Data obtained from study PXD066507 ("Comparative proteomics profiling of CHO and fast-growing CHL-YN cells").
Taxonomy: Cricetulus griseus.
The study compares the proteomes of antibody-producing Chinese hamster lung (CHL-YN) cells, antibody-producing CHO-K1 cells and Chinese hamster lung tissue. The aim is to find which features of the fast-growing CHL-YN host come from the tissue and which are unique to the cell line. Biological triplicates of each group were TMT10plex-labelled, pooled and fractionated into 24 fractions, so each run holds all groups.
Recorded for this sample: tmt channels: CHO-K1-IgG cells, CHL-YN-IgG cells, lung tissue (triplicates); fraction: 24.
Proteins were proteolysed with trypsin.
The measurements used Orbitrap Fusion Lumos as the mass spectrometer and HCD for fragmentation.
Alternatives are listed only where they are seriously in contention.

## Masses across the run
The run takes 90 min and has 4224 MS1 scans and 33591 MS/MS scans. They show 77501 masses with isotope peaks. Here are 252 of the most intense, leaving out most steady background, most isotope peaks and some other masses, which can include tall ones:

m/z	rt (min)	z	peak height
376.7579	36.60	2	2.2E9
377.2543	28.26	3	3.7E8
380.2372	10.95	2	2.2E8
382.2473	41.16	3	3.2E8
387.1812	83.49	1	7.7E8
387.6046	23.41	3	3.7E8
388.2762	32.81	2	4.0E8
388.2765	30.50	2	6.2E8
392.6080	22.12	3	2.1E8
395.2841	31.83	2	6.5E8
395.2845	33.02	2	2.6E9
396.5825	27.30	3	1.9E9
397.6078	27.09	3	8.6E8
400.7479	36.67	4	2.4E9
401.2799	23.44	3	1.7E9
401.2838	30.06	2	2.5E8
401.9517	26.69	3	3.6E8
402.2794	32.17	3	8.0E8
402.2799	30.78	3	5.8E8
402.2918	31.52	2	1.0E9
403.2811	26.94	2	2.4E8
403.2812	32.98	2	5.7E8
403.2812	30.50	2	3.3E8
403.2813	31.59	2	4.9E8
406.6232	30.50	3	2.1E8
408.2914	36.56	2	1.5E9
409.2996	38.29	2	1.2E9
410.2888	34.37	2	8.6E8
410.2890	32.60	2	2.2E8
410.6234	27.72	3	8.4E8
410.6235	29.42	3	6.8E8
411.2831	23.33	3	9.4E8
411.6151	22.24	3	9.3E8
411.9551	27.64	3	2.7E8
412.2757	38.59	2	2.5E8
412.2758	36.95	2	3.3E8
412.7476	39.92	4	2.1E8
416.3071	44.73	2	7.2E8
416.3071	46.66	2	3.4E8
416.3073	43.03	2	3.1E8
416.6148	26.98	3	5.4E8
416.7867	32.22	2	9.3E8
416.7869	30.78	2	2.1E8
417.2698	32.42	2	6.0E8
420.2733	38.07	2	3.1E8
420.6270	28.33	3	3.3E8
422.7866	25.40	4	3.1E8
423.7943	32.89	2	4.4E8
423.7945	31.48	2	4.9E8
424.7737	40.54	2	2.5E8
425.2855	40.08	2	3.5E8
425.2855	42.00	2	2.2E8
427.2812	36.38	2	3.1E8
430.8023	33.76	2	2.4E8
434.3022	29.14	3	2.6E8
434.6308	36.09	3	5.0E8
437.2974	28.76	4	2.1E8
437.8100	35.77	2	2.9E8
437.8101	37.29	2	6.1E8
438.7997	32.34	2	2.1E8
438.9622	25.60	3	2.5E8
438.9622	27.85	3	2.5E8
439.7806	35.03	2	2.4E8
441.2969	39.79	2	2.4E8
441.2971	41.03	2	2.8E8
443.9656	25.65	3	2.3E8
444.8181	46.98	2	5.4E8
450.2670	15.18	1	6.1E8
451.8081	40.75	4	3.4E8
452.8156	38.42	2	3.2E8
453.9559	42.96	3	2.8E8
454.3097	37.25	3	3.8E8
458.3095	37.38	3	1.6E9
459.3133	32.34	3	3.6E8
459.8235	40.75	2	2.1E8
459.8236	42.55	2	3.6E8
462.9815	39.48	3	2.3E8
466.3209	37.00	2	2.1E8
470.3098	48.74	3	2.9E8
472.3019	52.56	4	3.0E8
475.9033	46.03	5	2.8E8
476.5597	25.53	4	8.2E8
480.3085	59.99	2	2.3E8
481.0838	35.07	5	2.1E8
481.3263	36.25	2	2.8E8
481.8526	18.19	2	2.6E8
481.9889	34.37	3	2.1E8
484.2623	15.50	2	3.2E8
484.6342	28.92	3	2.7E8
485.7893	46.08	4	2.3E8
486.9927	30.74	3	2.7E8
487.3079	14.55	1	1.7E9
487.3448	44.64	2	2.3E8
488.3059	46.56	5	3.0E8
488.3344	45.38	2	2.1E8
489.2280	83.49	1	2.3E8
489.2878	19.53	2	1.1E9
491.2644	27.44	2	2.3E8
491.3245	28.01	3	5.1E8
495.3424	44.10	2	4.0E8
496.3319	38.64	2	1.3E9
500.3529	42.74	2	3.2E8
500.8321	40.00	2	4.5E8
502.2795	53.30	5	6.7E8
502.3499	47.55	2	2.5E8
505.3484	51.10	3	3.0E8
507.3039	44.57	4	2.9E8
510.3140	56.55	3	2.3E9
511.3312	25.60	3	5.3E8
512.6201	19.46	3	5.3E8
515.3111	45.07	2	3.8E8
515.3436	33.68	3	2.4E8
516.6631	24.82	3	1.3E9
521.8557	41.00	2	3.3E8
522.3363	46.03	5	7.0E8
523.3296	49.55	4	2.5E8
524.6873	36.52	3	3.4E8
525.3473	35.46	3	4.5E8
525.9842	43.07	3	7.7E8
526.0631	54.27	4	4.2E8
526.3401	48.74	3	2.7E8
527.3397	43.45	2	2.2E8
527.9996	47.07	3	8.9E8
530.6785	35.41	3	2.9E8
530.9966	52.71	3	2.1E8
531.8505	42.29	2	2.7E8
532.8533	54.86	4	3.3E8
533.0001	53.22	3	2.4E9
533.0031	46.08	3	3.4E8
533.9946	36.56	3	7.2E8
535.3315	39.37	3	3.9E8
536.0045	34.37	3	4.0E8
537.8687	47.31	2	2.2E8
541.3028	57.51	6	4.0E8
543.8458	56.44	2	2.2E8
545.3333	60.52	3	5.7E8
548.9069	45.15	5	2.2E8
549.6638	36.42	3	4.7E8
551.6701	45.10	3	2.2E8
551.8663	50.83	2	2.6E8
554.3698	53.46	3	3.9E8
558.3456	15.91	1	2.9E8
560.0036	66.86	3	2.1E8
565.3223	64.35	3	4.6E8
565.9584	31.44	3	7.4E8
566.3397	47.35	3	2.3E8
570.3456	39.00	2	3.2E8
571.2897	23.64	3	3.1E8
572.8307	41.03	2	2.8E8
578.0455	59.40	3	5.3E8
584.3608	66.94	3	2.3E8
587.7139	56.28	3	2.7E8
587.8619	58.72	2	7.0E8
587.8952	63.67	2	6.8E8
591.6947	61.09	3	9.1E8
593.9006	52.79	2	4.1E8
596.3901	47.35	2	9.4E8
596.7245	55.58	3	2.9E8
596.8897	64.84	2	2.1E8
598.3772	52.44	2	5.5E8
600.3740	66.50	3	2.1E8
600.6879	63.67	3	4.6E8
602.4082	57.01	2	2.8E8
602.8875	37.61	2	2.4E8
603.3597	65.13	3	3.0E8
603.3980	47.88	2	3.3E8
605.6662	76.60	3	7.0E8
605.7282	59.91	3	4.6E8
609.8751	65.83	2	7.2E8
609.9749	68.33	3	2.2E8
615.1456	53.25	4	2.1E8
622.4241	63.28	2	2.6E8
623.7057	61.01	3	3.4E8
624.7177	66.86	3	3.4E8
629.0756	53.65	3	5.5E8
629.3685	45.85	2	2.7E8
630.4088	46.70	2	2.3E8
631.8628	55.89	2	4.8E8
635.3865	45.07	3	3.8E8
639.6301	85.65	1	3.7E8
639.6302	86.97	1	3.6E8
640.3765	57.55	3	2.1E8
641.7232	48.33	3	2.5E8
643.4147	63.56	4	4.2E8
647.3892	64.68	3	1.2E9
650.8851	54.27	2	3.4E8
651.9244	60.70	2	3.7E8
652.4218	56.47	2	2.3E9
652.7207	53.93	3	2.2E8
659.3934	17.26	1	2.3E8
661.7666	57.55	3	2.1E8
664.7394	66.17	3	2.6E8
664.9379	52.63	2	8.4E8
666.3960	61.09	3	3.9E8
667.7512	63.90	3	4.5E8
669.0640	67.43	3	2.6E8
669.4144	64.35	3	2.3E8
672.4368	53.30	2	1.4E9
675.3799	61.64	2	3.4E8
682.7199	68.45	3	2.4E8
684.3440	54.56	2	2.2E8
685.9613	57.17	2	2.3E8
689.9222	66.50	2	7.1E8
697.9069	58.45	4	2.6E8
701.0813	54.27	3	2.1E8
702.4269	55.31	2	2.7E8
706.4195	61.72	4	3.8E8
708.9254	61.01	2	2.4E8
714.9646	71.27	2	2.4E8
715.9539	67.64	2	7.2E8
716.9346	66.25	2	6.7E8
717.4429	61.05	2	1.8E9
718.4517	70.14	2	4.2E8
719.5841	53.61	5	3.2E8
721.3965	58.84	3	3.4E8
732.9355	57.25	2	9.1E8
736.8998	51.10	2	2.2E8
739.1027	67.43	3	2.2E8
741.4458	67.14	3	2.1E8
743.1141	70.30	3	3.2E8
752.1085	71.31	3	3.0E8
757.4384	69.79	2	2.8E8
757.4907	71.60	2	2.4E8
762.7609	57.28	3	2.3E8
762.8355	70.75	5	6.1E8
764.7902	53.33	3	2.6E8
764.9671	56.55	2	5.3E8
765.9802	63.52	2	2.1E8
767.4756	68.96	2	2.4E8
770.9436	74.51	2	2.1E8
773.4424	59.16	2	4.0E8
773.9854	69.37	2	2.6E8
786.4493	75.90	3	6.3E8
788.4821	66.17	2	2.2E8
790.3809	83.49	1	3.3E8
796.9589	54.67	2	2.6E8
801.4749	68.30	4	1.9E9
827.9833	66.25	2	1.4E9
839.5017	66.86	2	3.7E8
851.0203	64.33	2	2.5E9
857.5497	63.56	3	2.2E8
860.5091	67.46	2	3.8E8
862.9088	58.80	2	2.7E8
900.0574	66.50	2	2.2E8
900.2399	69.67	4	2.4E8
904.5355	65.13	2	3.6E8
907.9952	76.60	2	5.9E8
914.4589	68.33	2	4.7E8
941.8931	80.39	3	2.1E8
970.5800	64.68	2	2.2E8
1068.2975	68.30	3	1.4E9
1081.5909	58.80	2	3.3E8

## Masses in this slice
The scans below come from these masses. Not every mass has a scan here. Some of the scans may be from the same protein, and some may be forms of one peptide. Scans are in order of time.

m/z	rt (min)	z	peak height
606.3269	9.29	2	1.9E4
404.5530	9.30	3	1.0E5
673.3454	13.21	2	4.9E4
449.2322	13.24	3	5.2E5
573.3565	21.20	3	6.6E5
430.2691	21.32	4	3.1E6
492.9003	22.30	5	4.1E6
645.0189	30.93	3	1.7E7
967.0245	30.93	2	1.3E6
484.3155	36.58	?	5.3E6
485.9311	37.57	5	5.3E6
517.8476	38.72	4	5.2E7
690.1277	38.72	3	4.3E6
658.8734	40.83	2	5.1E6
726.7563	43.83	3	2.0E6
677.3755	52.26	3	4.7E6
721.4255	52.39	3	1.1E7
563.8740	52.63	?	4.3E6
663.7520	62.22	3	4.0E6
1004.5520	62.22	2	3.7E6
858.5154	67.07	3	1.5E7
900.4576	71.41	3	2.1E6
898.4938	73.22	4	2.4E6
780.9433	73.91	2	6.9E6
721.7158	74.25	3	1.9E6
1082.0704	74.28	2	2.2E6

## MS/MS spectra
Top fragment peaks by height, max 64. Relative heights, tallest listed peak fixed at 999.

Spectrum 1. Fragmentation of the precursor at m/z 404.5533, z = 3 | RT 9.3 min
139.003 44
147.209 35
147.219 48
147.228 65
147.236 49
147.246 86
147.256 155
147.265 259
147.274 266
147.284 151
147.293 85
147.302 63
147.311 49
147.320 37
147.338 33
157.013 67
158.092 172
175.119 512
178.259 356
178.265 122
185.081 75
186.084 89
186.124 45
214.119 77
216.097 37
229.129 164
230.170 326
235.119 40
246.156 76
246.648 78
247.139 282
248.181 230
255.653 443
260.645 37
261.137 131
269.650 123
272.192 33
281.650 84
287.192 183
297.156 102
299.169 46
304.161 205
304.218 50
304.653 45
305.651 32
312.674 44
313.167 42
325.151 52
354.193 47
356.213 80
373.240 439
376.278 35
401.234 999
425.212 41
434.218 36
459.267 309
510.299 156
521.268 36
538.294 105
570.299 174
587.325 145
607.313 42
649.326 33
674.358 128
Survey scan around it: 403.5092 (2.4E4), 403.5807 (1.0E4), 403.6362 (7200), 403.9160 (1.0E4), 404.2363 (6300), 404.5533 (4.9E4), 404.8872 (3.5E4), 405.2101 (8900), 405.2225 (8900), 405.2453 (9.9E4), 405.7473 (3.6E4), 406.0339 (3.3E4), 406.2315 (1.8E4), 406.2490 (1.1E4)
Interpretation: (tmt)-GNHSQGGVAR, probability 0.99
From: NEDD4-binding protein 2-like 2 (N4bp2, A0A9J7F327)
What each peak is: 158.09 (y1-NH3) | 175.12 (y1) | 214.12 (internal GGV) | 216.10 (internal SQ) | 229.13 (y2-NH3) | 230.17 (intact tag) | 246.16 (y2) | 260.65 (b3-H2O^2) | 261.14 (b3-NH3^2) | 269.65 (b3^2) | 287.19 (b1) | 304.16 (b4-H2O^2) | 304.65 (b4-NH3^2) | 313.17 (b4^2) | 373.24 (a2) | 401.23 (b2) | 425.21 (b7-H2O^2) | 434.22 (b7^2) | 459.27 (y5) | 510.30 (a3) | 521.27 (b3-NH3) | 538.29 (b3) | 570.30 (y6-NH3) | 587.33 (y6) | 607.31 (b4-H2O) | 674.36 (y7)

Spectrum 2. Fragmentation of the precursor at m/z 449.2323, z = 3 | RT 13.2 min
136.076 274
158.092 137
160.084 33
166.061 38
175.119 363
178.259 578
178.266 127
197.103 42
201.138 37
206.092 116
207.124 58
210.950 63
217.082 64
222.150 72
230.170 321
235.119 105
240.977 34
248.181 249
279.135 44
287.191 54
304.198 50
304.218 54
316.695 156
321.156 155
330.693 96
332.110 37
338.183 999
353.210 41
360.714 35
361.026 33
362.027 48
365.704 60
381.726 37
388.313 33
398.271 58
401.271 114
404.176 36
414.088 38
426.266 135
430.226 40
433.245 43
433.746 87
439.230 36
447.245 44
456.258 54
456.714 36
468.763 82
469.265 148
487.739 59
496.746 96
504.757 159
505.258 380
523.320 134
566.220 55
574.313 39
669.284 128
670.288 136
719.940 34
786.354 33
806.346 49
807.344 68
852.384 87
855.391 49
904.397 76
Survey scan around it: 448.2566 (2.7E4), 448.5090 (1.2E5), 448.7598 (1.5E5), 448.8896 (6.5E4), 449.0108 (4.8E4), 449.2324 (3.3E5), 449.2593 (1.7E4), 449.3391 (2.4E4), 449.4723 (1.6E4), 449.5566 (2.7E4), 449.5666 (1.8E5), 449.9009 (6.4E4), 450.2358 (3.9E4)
Interpretation: (tmt)-GRPHSEDYR, probability 0.99
From: inorganic diphosphatase (LOC100756805, A0A8C2M1F1)
What each peak is: 136.08 (immonium Y) | 158.09 (y1-NH3) | 175.12 (y1) | 222.15 (b2^2) | 230.17 (intact tag) | 287.19 (b1) | 321.16 (y2-NH3) | 330.69 (b4-NH3^2) | 332.11 (internal SED) | 338.18 (y2) | 426.27 (b2-NH3) | 447.25 (b6^2) | 504.76 (b7^2) | 523.32 (b3-NH3) | 566.22 (internal PHSED) | 669.28 (y5) | 806.35 (y6)

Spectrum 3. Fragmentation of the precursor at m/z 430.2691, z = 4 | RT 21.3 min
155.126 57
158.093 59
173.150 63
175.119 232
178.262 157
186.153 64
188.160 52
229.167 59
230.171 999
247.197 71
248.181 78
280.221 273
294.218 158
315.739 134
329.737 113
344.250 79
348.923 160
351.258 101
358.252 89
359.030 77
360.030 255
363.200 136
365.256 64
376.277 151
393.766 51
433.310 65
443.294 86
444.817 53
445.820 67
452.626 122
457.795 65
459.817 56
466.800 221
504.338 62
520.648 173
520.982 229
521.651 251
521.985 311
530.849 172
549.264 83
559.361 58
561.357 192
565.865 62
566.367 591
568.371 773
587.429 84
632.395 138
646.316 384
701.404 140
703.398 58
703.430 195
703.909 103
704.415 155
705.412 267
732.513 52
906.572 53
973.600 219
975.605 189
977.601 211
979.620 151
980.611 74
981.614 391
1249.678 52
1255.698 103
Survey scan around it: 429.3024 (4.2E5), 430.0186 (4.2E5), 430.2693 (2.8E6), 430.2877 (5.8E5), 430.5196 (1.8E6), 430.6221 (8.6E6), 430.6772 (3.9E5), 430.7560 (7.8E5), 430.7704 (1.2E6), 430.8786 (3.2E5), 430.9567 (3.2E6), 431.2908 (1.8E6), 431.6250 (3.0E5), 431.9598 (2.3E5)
Interpretation: (tmt)-K(tmt)QK(tmt)PGETSR, probability 0.90
From: Activated RNA polymerase II transcriptional coactivator p15 (Sub1, A0A8C2LFM7)
What each peak is: 158.09 (y1-NH3) | 175.12 (y1) | 230.17 (intact tag) | 294.22 (b1^2) | 358.25 (b2^2) | 363.20 (y3) | 452.63 (b6^3) | 549.26 (y5) | 587.43 (b1) | 646.32 (y6)
Probable co-eluting peptide: (tmt)-K(tmt)AAGGAK(tmt) (3+, m/z 430.62): 376.28 (y1) | 504.34 (y3) | 561.36 (y4) | 632.40 (y5) | 703.43 (y6)

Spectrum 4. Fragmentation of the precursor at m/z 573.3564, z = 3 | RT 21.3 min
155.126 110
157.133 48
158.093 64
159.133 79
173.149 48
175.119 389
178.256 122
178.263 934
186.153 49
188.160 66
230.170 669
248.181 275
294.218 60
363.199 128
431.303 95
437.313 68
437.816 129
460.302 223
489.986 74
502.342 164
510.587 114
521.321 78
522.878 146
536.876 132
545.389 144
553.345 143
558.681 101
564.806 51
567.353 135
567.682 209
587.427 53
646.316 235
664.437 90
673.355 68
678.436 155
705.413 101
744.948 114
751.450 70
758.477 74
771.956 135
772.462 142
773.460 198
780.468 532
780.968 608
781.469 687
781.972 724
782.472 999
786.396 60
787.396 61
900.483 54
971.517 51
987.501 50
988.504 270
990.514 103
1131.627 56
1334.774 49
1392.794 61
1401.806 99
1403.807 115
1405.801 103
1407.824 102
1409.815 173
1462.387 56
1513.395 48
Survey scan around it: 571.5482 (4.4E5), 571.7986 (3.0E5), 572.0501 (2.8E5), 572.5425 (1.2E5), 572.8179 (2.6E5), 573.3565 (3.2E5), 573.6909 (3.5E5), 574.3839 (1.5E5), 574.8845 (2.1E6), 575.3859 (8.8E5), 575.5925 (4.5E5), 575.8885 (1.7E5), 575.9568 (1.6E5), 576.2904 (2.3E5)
The same neutral mass as scan 3, in a different charge state and at about the same time. The peaks in common include that scan's b1, b1^2, y1, y3 and y6.
Interpretation: (tmt)-K(tmt)QK(tmt)PGETSR, probability 0.90
From: Activated RNA polymerase II transcriptional coactivator p15 (Sub1, A0A8C2LFM7)
What each peak is: 158.09 (y1-NH3) | 175.12 (y1) | 230.17 (intact tag) | 294.22 (b1^2) | 363.20 (y3) | 536.88 (b3^2) | 567.35 (precursor-H2O^3) | 567.68 (precursor-NH3^3) | 587.43 (b1) | 646.32 (y6) | 678.44 (b6^2) | 1131.63 (y8)

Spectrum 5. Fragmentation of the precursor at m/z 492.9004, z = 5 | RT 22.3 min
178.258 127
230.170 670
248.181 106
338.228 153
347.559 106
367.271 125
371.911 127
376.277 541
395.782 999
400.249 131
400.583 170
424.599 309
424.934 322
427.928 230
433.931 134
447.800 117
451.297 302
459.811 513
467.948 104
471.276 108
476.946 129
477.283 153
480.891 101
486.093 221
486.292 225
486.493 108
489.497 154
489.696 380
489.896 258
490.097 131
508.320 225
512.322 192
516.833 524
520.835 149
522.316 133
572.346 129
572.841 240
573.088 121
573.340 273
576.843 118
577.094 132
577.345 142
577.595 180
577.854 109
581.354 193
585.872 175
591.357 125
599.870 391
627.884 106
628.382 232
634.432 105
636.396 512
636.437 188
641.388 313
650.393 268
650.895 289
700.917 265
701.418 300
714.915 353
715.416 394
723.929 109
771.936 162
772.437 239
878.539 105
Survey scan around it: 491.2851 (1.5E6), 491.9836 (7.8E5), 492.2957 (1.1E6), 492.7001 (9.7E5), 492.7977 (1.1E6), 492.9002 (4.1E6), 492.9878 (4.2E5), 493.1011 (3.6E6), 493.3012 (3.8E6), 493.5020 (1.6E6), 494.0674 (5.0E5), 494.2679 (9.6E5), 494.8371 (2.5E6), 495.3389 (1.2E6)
Interpretation: (tmt)-K(tmt)RPAETGTENQGK(tmt)K(tmt), probability 0.99
From: Ribosome production factor 2 homolog (Rpf2, A0A8C2LMJ4)
What each peak is: 230.17 (intact tag) | 347.56 (b5^3) | 367.27 (y2^2) | 376.28 (y1) | 395.78 (y3^2) | 400.25 (b7^3) | 400.58 (b7^3 isotope) | 433.93 (b8^3) | 447.80 (b4-NH3^2) | 451.30 (y4-NH3^2) | 459.81 (y4^2) | 476.95 (b9^3) | 477.28 (b9^3 isotope) | 489.50 (precursor-NH3^5) | 489.70 (precursor-NH3^5 isotope) | 489.90 (precursor-NH3^5 2nd isotope) | 490.10 (precursor-NH3^5 3rd isotope) | 508.32 (y5-NH3^2) | 512.32 (b5-NH3^2) | 516.83 (y5^2) | 520.84 (b5^2) | 572.35 (y6-H2O^2) | 572.84 (y6-NH3^2) | 573.34 (y6-NH3^2 isotope) | 581.35 (y6^2) | 591.36 (b7-NH3^2) | 599.87 (b7^2) | 641.39 (b8-H2O^2) | 650.39 (b8^2) | 650.90 (b8^2 isotope) | 714.92 (b9^2) | 715.42 (b9^2 isotope) | 771.94 (b10^2) | 772.44 (b10^2 isotope)

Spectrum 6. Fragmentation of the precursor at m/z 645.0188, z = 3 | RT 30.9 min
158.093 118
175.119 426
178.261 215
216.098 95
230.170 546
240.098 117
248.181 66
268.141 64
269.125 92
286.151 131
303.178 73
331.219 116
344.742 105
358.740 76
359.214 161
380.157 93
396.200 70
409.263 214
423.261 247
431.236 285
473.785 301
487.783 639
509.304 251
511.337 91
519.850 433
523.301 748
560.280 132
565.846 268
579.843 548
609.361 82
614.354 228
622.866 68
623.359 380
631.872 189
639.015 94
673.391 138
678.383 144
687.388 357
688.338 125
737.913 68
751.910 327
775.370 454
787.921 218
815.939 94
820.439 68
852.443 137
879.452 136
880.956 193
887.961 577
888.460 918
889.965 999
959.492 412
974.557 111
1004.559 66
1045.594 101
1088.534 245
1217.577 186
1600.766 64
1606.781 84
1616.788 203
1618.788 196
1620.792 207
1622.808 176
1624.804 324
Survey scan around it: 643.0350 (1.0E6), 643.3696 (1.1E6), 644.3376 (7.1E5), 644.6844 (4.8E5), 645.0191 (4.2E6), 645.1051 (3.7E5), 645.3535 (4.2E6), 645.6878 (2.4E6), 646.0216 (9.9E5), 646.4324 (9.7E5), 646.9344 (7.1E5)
Interpretation: (tmt)-EK(tmt)EEALSQEQQR, probability 0.99
From: Huntingtin-interacting protein 1-related protein (Hip1r, A0A8C2MJ00)
What each peak is: 158.09 (y1-NH3) | 175.12 (y1) | 216.10 (internal SQ) | 230.17 (intact tag) | 286.15 (y2-NH3) | 303.18 (y2) | 331.22 (a1) | 358.74 (b2^2) | 359.21 (b1) | 423.26 (b3^2) | 431.24 (y3) | 487.78 (b4^2) | 523.30 (b5^2) | 560.28 (y4) | 579.84 (b6^2) | 614.35 (b7-H2O^2) | 623.36 (b7^2) | 639.02 (precursor-H2O^3) | 678.38 (b8-H2O^2) | 687.39 (b8^2) | 688.34 (y5) | 751.91 (b9^2) | 775.37 (y6) | 787.92 (y11^2) | 815.94 (b10^2) | 888.46 (y7) | 959.49 (y8) | 974.56 (b4) | 1045.59 (b5) | 1088.53 (y9) | 1217.58 (y10)

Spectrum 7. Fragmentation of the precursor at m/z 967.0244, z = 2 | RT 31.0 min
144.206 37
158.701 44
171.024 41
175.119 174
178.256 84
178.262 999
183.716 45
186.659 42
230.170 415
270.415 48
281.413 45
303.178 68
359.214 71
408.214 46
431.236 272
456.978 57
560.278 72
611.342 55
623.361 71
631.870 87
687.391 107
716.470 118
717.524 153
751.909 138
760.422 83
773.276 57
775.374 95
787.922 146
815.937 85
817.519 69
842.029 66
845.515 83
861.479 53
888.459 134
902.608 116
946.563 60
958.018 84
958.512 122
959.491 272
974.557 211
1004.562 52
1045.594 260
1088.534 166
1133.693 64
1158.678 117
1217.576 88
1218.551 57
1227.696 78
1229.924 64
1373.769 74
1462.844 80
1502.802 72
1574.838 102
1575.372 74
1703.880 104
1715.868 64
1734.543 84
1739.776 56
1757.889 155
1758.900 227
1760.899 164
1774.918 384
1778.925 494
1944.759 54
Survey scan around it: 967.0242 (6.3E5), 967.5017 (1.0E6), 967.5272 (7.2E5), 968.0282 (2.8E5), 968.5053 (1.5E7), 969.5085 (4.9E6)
Same neutral mass as scan 6, at another charge and at about the same time. The peaks in common include scan 6's y3, y4, y6, y7, y8, y9, y10 and y11^2.
Interpretation: (tmt)-EK(tmt)EEALSQEQQR, probability 0.99
From: Huntingtin-interacting protein 1-related protein (Hip1r, A0A8C2MJ00)
What each peak is: 175.12 (y1) | 230.17 (intact tag) | 303.18 (y2) | 359.21 (b1) | 431.24 (y3) | 560.28 (y4) | 623.36 (b7^2) | 687.39 (b8^2) | 716.47 (b2) | 751.91 (b9^2) | 775.37 (y6) | 787.92 (y11^2) | 815.94 (b10^2) | 817.52 (a3) | 845.52 (b3) | 888.46 (y7) | 946.56 (a4) | 958.02 (precursor-H2O^2) | 958.51 (precursor-NH3^2) | 959.49 (y8) | 974.56 (b4) | 1045.59 (b5) | 1088.53 (y9) | 1158.68 (b6) | 1217.58 (y10) | 1227.70 (b7-H2O) | 1373.77 (b8) | 1502.80 (b9) | 1574.84 (y11)

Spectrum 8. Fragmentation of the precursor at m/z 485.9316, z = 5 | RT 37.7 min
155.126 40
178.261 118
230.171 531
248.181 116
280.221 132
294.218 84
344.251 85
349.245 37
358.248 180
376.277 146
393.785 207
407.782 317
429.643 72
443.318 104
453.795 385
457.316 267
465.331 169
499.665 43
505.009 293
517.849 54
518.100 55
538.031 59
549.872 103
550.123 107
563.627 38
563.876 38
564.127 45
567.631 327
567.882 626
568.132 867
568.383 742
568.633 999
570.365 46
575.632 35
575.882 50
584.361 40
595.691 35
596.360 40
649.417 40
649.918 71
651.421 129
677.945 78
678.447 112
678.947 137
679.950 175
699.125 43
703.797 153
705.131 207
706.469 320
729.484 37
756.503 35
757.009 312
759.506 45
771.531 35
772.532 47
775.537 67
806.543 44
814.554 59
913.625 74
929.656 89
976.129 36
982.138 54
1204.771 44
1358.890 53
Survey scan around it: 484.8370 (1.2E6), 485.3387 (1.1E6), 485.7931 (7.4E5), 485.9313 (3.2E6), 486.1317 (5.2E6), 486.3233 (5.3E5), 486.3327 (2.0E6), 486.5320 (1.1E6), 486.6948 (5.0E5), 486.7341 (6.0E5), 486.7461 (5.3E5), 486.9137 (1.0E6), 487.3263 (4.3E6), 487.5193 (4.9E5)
Interpretation: (tmt)-K(tmt)QVVPEK(tmt)PVK(tmt)K(tmt), probability 0.99
From: Activated RNA polymerase II transcriptional coactivator p15 (Sub1, A0A8C2LFM7)
What each peak is: 230.17 (intact tag) | 294.22 (b1^2) | 349.25 (b2-H2O^2) | 358.25 (b2^2) | 376.28 (y1) | 407.78 (b3^2) | 429.64 (y5^3) | 457.32 (b4^2) | 465.33 (y4^2) | 499.67 (b7^3) | 505.01 (y7^3) | 538.03 (y8^3) | 570.37 (b6^2) | 584.36 (internal PEK(tmt)) | 757.01 (y7^2) | 806.54 (y8^2) | 814.55 (b3) | 913.63 (b4) | 929.66 (y4)

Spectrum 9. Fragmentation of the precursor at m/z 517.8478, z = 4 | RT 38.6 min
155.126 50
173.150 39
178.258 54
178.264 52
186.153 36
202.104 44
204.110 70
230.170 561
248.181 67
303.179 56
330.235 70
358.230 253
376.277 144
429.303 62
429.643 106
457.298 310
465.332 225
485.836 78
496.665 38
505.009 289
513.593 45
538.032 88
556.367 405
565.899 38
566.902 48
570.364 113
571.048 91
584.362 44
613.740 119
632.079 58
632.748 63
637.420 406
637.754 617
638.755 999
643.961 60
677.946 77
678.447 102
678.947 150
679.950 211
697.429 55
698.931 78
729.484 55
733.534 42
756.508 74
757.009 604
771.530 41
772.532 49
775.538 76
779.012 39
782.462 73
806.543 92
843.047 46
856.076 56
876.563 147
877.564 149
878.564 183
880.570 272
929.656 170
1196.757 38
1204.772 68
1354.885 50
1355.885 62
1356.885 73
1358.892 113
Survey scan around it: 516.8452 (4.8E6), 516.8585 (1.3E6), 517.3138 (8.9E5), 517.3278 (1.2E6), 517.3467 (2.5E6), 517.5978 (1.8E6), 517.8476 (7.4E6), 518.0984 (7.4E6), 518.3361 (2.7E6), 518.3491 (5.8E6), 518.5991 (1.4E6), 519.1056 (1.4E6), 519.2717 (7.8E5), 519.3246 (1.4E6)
Against scan 8, the neutral mass is about 357.26 Da lighter. Recurring here: that scan's y1, y4, y4^2, y5^3, y7^2, y7^3, y8^2 and y8^3. Moved by the same mass: scan 8's b3 to 457.30 (b2 here), b4 to 556.37 (b3 here).
Interpretation: (tmt)-QVVPEK(tmt)PVK(tmt)K(tmt), probability 0.99
From: Activated RNA polymerase II transcriptional coactivator p15 (Sub1, A0A8C2LFM7)
What each peak is: 230.17 (intact tag) | 330.24 (a1) | 358.23 (b1) | 376.28 (y1) | 429.30 (a2) | 429.64 (y5^3) | 457.30 (b2) | 465.33 (y4^2) | 505.01 (y7^3) | 513.59 (precursor-NH3^4) | 538.03 (y8^3) | 556.37 (b3) | 570.36 (b6^2) | 584.36 (internal PEK(tmt)) | 643.96 (y5^2) | 733.53 (y2) | 757.01 (y7^2) | 782.46 (b5) | 806.54 (y8^2) | 856.08 (y9^2) | 929.66 (y4)

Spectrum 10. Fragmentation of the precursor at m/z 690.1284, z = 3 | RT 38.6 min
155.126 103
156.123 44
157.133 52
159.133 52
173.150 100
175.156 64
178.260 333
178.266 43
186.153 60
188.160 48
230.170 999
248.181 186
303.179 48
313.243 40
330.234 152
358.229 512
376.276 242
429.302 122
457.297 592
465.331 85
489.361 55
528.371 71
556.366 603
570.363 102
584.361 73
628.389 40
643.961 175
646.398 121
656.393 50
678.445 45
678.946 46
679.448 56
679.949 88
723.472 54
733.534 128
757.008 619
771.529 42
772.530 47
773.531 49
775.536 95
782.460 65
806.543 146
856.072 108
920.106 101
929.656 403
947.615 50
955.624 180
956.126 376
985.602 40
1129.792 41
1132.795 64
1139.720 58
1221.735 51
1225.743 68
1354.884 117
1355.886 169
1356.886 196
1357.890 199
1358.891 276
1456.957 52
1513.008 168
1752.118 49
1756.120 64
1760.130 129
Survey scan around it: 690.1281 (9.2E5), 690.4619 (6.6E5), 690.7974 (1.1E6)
The same neutral mass as scan 9, in a different charge state and at about the same time. Recurring here: that scan's y1, y2, y4, y4^2, y5^2, y7^2, y8^2 and y9^2.
Interpretation: (tmt)-QVVPEK(tmt)PVK(tmt)K(tmt), probability 0.99
From: Activated RNA polymerase II transcriptional coactivator p15 (Sub1, A0A8C2LFM7)
What each peak is: 230.17 (intact tag) | 330.23 (a1) | 358.23 (b1) | 376.28 (y1) | 429.30 (a2) | 457.30 (b2) | 465.33 (y4^2) | 528.37 (a3) | 556.37 (b3) | 570.36 (b6^2) | 584.36 (internal PEK(tmt)) | 643.96 (y5^2) | 733.53 (y2) | 757.01 (y7^2) | 782.46 (b5) | 806.54 (y8^2) | 856.07 (y9^2) | 929.66 (y4) | 1139.72 (b6) | 1513.01 (y7)

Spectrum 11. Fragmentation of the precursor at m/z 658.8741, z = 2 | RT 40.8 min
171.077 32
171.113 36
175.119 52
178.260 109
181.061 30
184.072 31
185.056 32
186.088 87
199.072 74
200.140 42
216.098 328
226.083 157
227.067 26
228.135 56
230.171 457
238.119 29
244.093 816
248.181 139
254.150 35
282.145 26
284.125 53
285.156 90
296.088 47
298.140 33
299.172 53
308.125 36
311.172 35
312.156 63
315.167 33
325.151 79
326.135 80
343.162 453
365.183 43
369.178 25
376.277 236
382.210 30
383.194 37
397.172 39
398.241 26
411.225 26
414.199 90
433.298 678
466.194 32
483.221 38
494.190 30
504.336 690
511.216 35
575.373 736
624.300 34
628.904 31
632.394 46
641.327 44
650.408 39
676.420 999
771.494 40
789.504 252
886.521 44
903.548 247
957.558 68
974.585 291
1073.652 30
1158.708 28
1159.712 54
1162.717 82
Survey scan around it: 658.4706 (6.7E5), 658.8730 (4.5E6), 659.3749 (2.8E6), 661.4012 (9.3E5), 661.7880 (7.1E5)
Interpretation: NEVANLTAAGK(tmt), probability 0.99
From: ATP synthase subunit gamma (LOC100760824, G3GR61)
What each peak is: 171.11 (internal VA) | 186.09 (internal AN) | 200.14 (internal NL-CO) | 216.10 (a2) | 226.08 (b2-H2O) | 227.07 (b2-NH3) | 228.14 (internal NL) | 230.17 (intact tag) | 244.09 (b2) | 285.16 (internal VAN) | 299.17 (internal ANL) | 315.17 (a3) | 325.15 (b3-H2O) | 326.14 (b3-NH3) | 343.16 (b3) | 376.28 (y1) | 397.17 (b4-NH3) | 398.24 (internal VANL) | 414.20 (b4) | 433.30 (y2) | 504.34 (y3) | 511.22 (b5-NH3) | 575.37 (y4) | 624.30 (b6-NH3) | 641.33 (b6) | 676.42 (y5) | 771.49 (y6-H2O) | 789.50 (y6) | 886.52 (y7-NH3) | 903.55 (y7) | 957.56 (y8-NH3) | 974.59 (y8) | 1073.65 (y9)

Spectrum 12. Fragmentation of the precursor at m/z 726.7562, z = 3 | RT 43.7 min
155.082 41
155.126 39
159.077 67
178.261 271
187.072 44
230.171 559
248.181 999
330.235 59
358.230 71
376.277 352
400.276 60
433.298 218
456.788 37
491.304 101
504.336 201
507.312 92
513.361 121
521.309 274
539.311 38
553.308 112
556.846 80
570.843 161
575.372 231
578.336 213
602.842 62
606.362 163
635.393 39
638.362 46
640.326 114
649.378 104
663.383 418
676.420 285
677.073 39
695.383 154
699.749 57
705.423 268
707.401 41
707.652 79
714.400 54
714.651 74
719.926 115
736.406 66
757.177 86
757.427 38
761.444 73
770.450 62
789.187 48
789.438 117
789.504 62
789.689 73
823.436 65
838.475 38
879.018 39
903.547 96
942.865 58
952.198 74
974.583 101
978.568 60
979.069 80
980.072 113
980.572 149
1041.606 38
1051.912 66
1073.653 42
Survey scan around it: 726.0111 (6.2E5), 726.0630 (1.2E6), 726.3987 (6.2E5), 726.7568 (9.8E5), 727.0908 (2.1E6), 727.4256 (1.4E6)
Compared with scan 11, the neutral mass is about 861.51 Da heavier. The peaks in common include that scan's y2, y3, y4, y5, y6, y7, y8 and y9.
Interpretation: (tmt)-QM(ox)K(tmt)NEVANLTAAGK(tmt), probability 0.99
From: ATP synthase subunit gamma (LOC100760824, G3GR61)
What each peak is: 230.17 (intact tag) | 330.24 (a1) | 358.23 (b1) | 376.28 (y1) | 433.30 (y2) | 504.34 (y3) | 553.31 (b5^2) | 575.37 (y4) | 602.84 (b6^2) | 638.36 (b7^2) | 676.42 (y5) | 695.38 (b8^2) | 705.42 (precursor-CH4SO^3) | 789.50 (y6) | 903.55 (y7) | 974.58 (y8) | 1041.61 (b5-CH4SO) | 1073.65 (y9)

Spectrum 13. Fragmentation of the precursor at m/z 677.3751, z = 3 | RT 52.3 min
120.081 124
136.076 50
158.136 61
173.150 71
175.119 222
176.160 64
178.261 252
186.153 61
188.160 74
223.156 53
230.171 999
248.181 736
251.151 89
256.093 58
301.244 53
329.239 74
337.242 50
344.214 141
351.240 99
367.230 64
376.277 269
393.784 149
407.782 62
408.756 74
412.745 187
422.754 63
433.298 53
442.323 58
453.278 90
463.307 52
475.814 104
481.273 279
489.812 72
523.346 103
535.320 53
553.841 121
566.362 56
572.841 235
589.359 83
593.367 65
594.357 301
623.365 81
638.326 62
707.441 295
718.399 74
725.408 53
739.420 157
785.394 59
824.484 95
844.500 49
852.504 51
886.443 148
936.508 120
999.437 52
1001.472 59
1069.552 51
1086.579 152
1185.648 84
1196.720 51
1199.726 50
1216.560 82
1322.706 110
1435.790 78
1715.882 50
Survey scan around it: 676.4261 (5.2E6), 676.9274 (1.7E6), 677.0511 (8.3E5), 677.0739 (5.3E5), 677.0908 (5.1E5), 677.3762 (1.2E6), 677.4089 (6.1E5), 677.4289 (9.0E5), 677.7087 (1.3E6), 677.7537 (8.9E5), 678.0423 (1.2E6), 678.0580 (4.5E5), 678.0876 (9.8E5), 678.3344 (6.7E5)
Interpretation: (tmt)-K(tmt)NISQDTFGTTFGR, probability 0.99
From: Ribosome production factor 2 homolog (Rpf2, A0A8C2LMJ4)
What each peak is: 120.08 (immonium F) | 175.12 (y1) | 230.17 (intact tag) | 351.24 (b2^2) | 407.78 (b3^2) | 572.84 (b6^2) | 623.37 (b7^2) | 638.33 (y6) | 725.41 (b9^2) | 785.39 (y7) | 886.44 (y8) | 1001.47 (y9) | 1216.56 (y11)

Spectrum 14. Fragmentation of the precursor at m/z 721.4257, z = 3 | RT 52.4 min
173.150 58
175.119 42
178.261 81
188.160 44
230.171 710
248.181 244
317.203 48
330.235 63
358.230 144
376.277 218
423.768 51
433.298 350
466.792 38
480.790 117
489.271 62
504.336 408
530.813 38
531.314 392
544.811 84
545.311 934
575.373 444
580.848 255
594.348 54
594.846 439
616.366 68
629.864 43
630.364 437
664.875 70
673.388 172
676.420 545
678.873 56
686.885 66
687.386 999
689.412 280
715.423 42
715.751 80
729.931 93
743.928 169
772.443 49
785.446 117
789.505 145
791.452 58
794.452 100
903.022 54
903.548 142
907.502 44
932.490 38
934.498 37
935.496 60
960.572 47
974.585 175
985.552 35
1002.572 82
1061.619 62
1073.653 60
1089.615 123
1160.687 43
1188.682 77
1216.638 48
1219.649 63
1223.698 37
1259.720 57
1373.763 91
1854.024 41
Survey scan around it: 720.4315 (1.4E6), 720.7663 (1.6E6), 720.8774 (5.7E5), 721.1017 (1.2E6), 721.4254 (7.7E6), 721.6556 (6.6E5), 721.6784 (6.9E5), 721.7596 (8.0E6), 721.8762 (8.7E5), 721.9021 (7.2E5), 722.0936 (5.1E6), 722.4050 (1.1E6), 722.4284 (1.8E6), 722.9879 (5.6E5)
Compared with scan 12, the neutral mass is about 15.99 Da lighter. Shared peaks include scan 12's y2, y3, y4, y5, y6, y7, y8 and y9. Moved by the same mass, divided by the ion's charge: scan 12's b5^2 to 545.31, b6^2 to 594.85, b7^2 to 630.36, b8^2 to 687.39.
Interpretation: (tmt)-QMK(tmt)NEVANLTAAGK(tmt), probability 0.99
From: ATP synthase subunit gamma (LOC100760824, G3GR61)
What each peak is: 230.17 (intact tag) | 330.24 (a1) | 358.23 (b1) | 376.28 (y1) | 423.77 (b3^2) | 433.30 (y2) | 480.79 (b4^2) | 489.27 (b2) | 504.34 (y3) | 545.31 (b5^2) | 575.37 (y4) | 594.85 (b6^2) | 630.36 (b7^2) | 676.42 (y5) | 678.87 (b8-NH3^2) | 687.39 (b8^2) | 715.42 (precursor-H2O^3) | 715.75 (precursor-NH3^3) | 743.93 (b9^2) | 785.45 (b10-H2O^2) | 789.51 (y6) | 794.45 (b10^2) | 903.02 (y13^2) | 903.55 (y7) | 960.57 (b4) | 974.59 (y8) | 1061.62 (a5) | 1073.65 (y9) | 1089.62 (b5) | 1160.69 (a6) | 1188.68 (b6) | 1259.72 (b7) | 1373.76 (b8)

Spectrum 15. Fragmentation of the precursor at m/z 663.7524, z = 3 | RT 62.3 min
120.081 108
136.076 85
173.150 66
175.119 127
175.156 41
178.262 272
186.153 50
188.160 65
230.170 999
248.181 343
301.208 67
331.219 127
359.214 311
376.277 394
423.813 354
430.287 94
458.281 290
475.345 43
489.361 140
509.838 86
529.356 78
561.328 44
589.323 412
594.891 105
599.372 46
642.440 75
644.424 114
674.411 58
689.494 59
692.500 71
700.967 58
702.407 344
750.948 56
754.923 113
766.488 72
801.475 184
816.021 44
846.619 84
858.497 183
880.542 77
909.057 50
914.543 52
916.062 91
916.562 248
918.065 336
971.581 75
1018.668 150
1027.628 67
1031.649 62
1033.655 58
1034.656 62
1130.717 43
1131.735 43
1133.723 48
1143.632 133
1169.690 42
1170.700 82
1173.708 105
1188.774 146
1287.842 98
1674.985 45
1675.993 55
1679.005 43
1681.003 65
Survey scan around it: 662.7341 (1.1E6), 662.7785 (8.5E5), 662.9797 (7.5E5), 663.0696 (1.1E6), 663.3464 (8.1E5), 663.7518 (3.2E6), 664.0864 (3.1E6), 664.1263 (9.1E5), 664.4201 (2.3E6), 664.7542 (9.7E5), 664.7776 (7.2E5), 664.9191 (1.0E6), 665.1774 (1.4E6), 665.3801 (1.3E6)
Interpretation: (tmt)-EVMIVGIGDK(tmt)IK(tmt), probability 0.99
From: ATP synthase subunit gamma (LOC100760824, G3GR61)
What each peak is: 230.17 (intact tag) | 331.22 (a1) | 359.21 (b1) | 376.28 (y1) | 423.81 (y3^2) | 430.29 (a2) | 458.28 (b2) | 489.36 (y2) | 509.84 (y5^2) | 561.33 (a3) | 589.32 (b3) | 594.89 (y7^2) | 644.42 (y8^2) | 674.41 (a4) | 700.97 (y9^2) | 702.41 (b4) | 750.95 (b10^2) | 766.49 (y10^2) | 801.48 (b5) | 816.02 (y11^2) | 846.62 (y3) | 858.50 (b6) | 971.58 (b7) | 1018.67 (y5) | 1143.63 (b9) | 1188.77 (y7) | 1287.84 (y8)

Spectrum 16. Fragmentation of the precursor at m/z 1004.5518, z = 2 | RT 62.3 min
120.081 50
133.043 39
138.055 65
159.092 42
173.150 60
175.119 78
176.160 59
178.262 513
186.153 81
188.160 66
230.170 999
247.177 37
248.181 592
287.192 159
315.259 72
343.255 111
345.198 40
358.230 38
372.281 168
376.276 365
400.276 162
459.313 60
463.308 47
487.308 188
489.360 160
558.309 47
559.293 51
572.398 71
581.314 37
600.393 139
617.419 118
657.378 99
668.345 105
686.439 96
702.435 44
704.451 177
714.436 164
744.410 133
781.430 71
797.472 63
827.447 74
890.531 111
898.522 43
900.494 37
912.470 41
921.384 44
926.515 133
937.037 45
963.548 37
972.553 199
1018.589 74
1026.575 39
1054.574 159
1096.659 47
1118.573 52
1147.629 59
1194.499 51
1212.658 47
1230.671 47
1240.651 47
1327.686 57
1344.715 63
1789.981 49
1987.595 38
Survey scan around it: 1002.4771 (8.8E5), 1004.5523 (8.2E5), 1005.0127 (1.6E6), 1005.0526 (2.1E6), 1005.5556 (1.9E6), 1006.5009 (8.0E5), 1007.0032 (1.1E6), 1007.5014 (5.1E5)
Interpretation: (tmt)-GISLNM(ox)EQWSQLK(tmt), probability 0.99
From: Activated RNA polymerase II transcriptional coactivator p15 (Sub1, A0A8C2LFM7)
What each peak is: 159.09 (immonium W) | 230.17 (intact tag) | 287.19 (b1) | 372.28 (a2) | 376.28 (y1) | 400.28 (b2) | 459.31 (a3) | 487.31 (b3) | 489.36 (y2) | 572.40 (a4) | 600.39 (b4) | 617.42 (y3) | 686.44 (y4-H2O) | 704.45 (y4) | 714.44 (b5) | 797.47 (b6-CH4SO) | 890.53 (y5) | 926.52 (b7-CH4SO) | 972.55 (precursor-CH4SO^2) | 1018.59 (y6) | 1054.57 (b8-CH4SO) | 1118.57 (b8) | 1147.63 (y7) | 1230.67 (y8-CH4SO) | 1240.65 (b9-CH4SO) | 1327.69 (b10-CH4SO) | 1344.72 (y9-CH4SO)

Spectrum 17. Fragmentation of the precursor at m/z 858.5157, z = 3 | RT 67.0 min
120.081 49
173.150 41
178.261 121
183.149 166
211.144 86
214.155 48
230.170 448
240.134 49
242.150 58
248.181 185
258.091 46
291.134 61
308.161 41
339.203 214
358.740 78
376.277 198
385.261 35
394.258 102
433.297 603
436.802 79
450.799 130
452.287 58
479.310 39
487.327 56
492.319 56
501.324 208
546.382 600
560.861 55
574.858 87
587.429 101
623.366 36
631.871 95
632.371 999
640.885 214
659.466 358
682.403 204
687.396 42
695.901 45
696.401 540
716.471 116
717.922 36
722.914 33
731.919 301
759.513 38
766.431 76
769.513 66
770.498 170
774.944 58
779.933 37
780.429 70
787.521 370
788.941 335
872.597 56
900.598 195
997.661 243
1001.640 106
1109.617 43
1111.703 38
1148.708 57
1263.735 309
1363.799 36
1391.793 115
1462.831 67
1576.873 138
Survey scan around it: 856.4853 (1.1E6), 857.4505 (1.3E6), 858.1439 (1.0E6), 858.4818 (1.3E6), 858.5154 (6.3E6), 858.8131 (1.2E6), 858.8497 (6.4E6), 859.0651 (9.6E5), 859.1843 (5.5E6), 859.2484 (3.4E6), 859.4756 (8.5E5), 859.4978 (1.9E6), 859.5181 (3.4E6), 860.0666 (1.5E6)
Interpretation: (tmt)-K(tmt)EALTFDQANPIQILGK(tmt), probability 0.99
From: Phospholipase A-2-activating protein (Plaa, G3HH63)
What each peak is: 120.08 (immonium F) | 183.15 (internal PI-CO) | 211.14 (internal PI) | 214.16 (internal IQ-CO) | 230.17 (intact tag) | 242.15 (internal IQ) | 339.20 (internal PIQ) | 358.74 (b2^2) | 376.28 (y1) | 394.26 (b3^2) | 433.30 (y2) | 450.80 (b4^2) | 452.29 (internal PIQI) | 492.32 (b5-H2O^2) | 501.32 (b5^2) | 546.38 (y3) | 574.86 (b6^2) | 587.43 (b1) | 623.37 (b7-H2O^2) | 632.37 (b7^2) | 659.47 (y4) | 687.40 (b8-H2O^2) | 696.40 (b8^2) | 716.47 (b2) | 722.91 (b9-H2O^2) | 731.92 (b9^2) | 759.51 (a3) | 770.50 (y5-NH3) | 779.93 (b10-H2O^2) | 780.43 (b10-NH3^2) | 788.94 (b10^2) | 872.60 (a4) | 900.60 (b4) | 997.66 (y7) | 1001.64 (b5) | 1111.70 (y8) | 1148.71 (b6) | 1263.74 (b7) | 1363.80 (a8) | 1391.79 (b8) | 1462.83 (b9) | 1576.87 (b10)

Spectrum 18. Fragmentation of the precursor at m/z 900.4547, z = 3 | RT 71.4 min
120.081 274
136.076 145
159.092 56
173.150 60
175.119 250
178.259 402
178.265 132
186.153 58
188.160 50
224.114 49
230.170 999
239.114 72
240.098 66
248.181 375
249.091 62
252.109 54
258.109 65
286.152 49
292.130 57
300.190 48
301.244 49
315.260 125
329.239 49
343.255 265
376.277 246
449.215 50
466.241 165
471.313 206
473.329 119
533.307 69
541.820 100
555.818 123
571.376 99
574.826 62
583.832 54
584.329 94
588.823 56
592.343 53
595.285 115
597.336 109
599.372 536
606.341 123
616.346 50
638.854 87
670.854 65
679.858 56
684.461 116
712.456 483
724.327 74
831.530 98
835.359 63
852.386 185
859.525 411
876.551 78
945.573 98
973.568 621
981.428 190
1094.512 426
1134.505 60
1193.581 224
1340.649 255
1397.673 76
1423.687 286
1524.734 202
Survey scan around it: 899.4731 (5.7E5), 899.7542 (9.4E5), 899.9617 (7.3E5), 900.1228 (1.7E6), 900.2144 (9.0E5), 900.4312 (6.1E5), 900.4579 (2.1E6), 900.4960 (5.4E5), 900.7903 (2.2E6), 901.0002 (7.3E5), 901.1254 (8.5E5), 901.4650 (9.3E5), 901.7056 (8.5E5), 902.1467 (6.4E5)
Interpretation: unassigned

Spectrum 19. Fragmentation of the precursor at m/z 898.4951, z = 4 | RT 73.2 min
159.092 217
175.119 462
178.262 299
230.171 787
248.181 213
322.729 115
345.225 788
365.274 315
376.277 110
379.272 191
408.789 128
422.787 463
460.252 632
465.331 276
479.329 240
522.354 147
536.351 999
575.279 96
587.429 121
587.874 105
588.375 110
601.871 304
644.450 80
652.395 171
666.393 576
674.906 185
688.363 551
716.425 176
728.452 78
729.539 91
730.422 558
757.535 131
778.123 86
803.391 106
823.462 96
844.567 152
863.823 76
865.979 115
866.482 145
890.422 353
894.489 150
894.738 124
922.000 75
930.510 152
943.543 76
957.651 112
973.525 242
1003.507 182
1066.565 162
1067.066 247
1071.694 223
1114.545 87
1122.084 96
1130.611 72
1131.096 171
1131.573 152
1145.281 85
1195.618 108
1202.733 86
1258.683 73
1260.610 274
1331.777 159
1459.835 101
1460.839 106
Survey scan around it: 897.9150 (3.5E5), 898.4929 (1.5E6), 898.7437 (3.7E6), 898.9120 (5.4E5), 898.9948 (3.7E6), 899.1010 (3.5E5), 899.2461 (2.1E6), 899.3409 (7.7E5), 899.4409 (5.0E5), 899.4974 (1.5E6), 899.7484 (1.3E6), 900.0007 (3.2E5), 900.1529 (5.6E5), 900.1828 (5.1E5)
Interpretation: (tmt)-K(tmt)GISLNMEQWSQLK(tmt)EQISDIDDAVR, probability 0.99
From: Activated RNA polymerase II transcriptional coactivator p15 (Sub1, A0A8C2LFM7)
What each peak is: 159.09 (immonium W) | 175.12 (y1) | 230.17 (intact tag) | 322.73 (b2^2) | 345.23 (y3) | 379.27 (b3^2) | 422.79 (b4^2) | 460.25 (y4) | 479.33 (b5^2) | 536.35 (b6^2) | 575.28 (y5) | 587.43 (b1) | 601.87 (b7^2) | 644.45 (b2) | 666.39 (b8^2) | 688.36 (y6) | 728.45 (internal QLK(tmt)E) | 729.54 (a3) | 730.42 (b9^2) | 757.54 (b3) | 803.39 (y7) | 823.46 (b10^2) | 844.57 (b4) | 865.98 (y13^2) | 866.48 (y13^2 isotope) | 890.42 (y8) | 922.00 (b12-H2O^2) | 957.65 (b5) | 973.53 (y15^2) | 1003.51 (y9) | 1066.57 (y16^2) | 1067.07 (y16^2 isotope) | 1071.69 (b6) | 1114.55 (y10-NH3) | 1122.08 (y17-NH3^2) | 1131.57 (y10) | 1202.73 (b7) | 1260.61 (y11) | 1331.78 (b8) | 1459.84 (b9) | 1460.84 (b9 isotope)

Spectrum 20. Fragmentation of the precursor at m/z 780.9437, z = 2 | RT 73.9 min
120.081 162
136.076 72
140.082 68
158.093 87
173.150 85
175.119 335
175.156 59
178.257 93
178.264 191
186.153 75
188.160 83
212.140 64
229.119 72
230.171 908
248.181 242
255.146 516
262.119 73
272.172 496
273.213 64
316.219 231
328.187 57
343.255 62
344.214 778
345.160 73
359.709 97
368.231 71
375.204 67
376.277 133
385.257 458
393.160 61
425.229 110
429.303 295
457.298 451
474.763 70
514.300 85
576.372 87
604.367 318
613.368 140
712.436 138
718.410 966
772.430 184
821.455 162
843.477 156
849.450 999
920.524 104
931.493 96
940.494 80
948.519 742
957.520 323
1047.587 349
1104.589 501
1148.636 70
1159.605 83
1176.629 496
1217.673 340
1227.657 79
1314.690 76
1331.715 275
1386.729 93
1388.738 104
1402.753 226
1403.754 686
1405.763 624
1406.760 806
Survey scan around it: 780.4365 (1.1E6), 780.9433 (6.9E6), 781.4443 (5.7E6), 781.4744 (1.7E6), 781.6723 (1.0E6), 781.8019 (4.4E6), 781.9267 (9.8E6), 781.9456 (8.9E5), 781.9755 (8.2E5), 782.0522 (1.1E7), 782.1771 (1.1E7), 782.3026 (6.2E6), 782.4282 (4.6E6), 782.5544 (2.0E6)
Interpretation: (tmt)-NLFNMVVEIPR, probability 0.99
From: inorganic diphosphatase (LOC100756805, A0A8C2M1F1)
What each peak is: 120.08 (immonium F) | 158.09 (y1-NH3) | 175.12 (y1) | 229.12 (internal VE) | 230.17 (intact tag) | 255.15 (y2-NH3) | 262.12 (internal FN) | 272.17 (y2) | 316.22 (a1) | 328.19 (internal VVE) | 344.21 (b1) | 345.16 (internal NMV) | 368.23 (y3-NH3) | 375.20 (internal LFN) | 385.26 (y3) | 393.16 (internal FNM) | 429.30 (a2) | 457.30 (b2) | 514.30 (y4) | 576.37 (a3) | 604.37 (b3) | 613.37 (y5) | 712.44 (y6) | 718.41 (b4) | 772.43 (precursor-NH3^2) | 821.46 (a5) | 843.48 (y7) | 849.45 (b5) | 920.52 (a6) | 931.49 (b6-NH3) | 940.49 (y8-NH3) | 948.52 (b6) | 957.52 (y8) | 1047.59 (b7) | 1104.59 (y9) | 1148.64 (a8) | 1159.61 (b8-NH3) | 1176.63 (b8) | 1217.67 (y10)

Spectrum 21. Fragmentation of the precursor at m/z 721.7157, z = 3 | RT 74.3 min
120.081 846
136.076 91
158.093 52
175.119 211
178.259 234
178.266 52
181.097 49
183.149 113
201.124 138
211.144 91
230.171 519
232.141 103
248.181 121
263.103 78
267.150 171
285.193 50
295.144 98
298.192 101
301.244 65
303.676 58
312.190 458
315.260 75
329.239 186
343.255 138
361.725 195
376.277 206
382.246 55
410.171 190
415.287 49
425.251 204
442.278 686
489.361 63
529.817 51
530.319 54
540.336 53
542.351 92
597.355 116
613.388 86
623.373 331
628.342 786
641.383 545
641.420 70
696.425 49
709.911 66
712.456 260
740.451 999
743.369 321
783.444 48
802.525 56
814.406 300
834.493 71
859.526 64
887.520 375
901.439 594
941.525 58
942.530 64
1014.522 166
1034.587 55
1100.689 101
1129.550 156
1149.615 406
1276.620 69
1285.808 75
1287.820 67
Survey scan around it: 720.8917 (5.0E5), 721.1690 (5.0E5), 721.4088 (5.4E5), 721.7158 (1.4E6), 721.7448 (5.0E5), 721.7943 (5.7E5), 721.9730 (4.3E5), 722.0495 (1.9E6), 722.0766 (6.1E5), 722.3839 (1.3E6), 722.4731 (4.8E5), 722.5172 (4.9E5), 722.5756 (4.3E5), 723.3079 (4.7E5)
Interpretation: (tmt)-VNPTVFFDISADGEPLGR, probability 0.99
From: Peptidyl-prolyl cis-trans isomerase A (PPIA, P14851)
What each peak is: 120.08 (immonium F) | 158.09 (y1-NH3) | 175.12 (y1) | 183.15 (internal PL-CO) | 201.12 (internal TV) | 211.14 (internal PL) | 230.17 (intact tag) | 232.14 (y2) | 263.10 (internal FD) | 267.15 (internal FF-CO) | 295.14 (internal FF) | 301.24 (a1) | 329.24 (b1) | 410.17 (internal FFD) | 415.29 (a2) | 425.25 (y4-NH3) | 442.28 (y4) | 540.34 (b3) | 613.39 (a4) | 623.37 (b4-H2O) | 628.34 (y6) | 641.38 (b4) | 712.46 (a5) | 740.45 (b5) | 743.37 (y7) | 814.41 (y8) | 859.53 (a6) | 887.52 (b6) | 901.44 (y9) | 1014.52 (y10) | 1034.59 (b7) | 1129.55 (y11) | 1149.62 (b8) | 1276.62 (y12)

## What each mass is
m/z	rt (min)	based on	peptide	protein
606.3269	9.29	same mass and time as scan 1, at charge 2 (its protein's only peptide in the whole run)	(tmt)-GNHSQGGVAR	N4bp2 (rests on one peptide)
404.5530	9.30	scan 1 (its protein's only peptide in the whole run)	(tmt)-GNHSQGGVAR	N4bp2 (rests on one peptide)
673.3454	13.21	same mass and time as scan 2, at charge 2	(tmt)-GRPHSEDYR	inorganic diphosphatase (A0A8C2M1F1)
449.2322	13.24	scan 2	(tmt)-GRPHSEDYR	inorganic diphosphatase (A0A8C2M1F1)
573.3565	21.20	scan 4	(tmt)-K(tmt)QK(tmt)PGETSR	Sub1
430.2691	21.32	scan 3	(tmt)-K(tmt)QK(tmt)PGETSR	Sub1
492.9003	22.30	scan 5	(tmt)-K(tmt)RPAETGTENQGK(tmt)K(tmt)	Rpf2
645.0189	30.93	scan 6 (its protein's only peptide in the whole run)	(tmt)-EK(tmt)EEALSQEQQR	Hip1r (rests on one peptide)
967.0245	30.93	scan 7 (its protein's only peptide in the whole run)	(tmt)-EK(tmt)EEALSQEQQR	Hip1r (rests on one peptide)
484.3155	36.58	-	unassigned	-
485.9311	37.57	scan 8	(tmt)-K(tmt)QVVPEK(tmt)PVK(tmt)K(tmt)	Sub1
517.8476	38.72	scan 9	(tmt)-QVVPEK(tmt)PVK(tmt)K(tmt)	Sub1
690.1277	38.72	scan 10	(tmt)-QVVPEK(tmt)PVK(tmt)K(tmt)	Sub1
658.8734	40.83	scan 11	NEVANLTAAGK(tmt)	ATP synthase subunit gamma (G3GR61)
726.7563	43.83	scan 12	(tmt)-QM(ox)K(tmt)NEVANLTAAGK(tmt)	ATP synthase subunit gamma (G3GR61)
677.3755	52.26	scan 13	(tmt)-K(tmt)NISQDTFGTTFGR	Rpf2
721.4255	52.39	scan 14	(tmt)-QMK(tmt)NEVANLTAAGK(tmt)	ATP synthase subunit gamma (G3GR61)
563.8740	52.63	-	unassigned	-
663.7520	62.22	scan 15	(tmt)-EVMIVGIGDK(tmt)IK(tmt)	ATP synthase subunit gamma (G3GR61)
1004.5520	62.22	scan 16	(tmt)-GISLNM(ox)EQWSQLK(tmt)	Sub1
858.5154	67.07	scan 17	(tmt)-K(tmt)EALTFDQANPIQILGK(tmt)	Plaa
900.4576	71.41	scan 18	unassigned	-
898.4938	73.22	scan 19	(tmt)-K(tmt)GISLNMEQWSQLK(tmt)EQISDIDDAVR	Sub1
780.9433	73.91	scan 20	(tmt)-NLFNMVVEIPR	inorganic diphosphatase (A0A8C2M1F1)
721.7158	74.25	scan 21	(tmt)-VNPTVFFDISADGEPLGR	PPIA
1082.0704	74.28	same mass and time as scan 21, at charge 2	(tmt)-VNPTVFFDISADGEPLGR	PPIA

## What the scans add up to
- Scans 2 and 20: 2 peptides of inorganic diphosphatase (LOC100756805, A0A8C2M1F1). These scans cover residues 36-44 and 85-95 of its 329 residues.
- Scans 3, 4, 8, 9, 10, 16 and 19: 5 peptides of Activated RNA polymerase II transcriptional coactivator p15 (Sub1, A0A8C2LFM7). These scans cover residues 29-47 and 101-125 of its 127 residues.
- Scans 5 and 13: 2 peptides of Ribosome production factor 2 homolog (Rpf2, A0A8C2LMJ4). These scans cover residues 253-266 and 287-300 of its 307 residues.
- Scans 11, 12, 14 and 15: 3 peptides of ATP synthase subunit gamma (LOC100760824, G3GR61). These scans cover residues 113-138 of its 298 residues.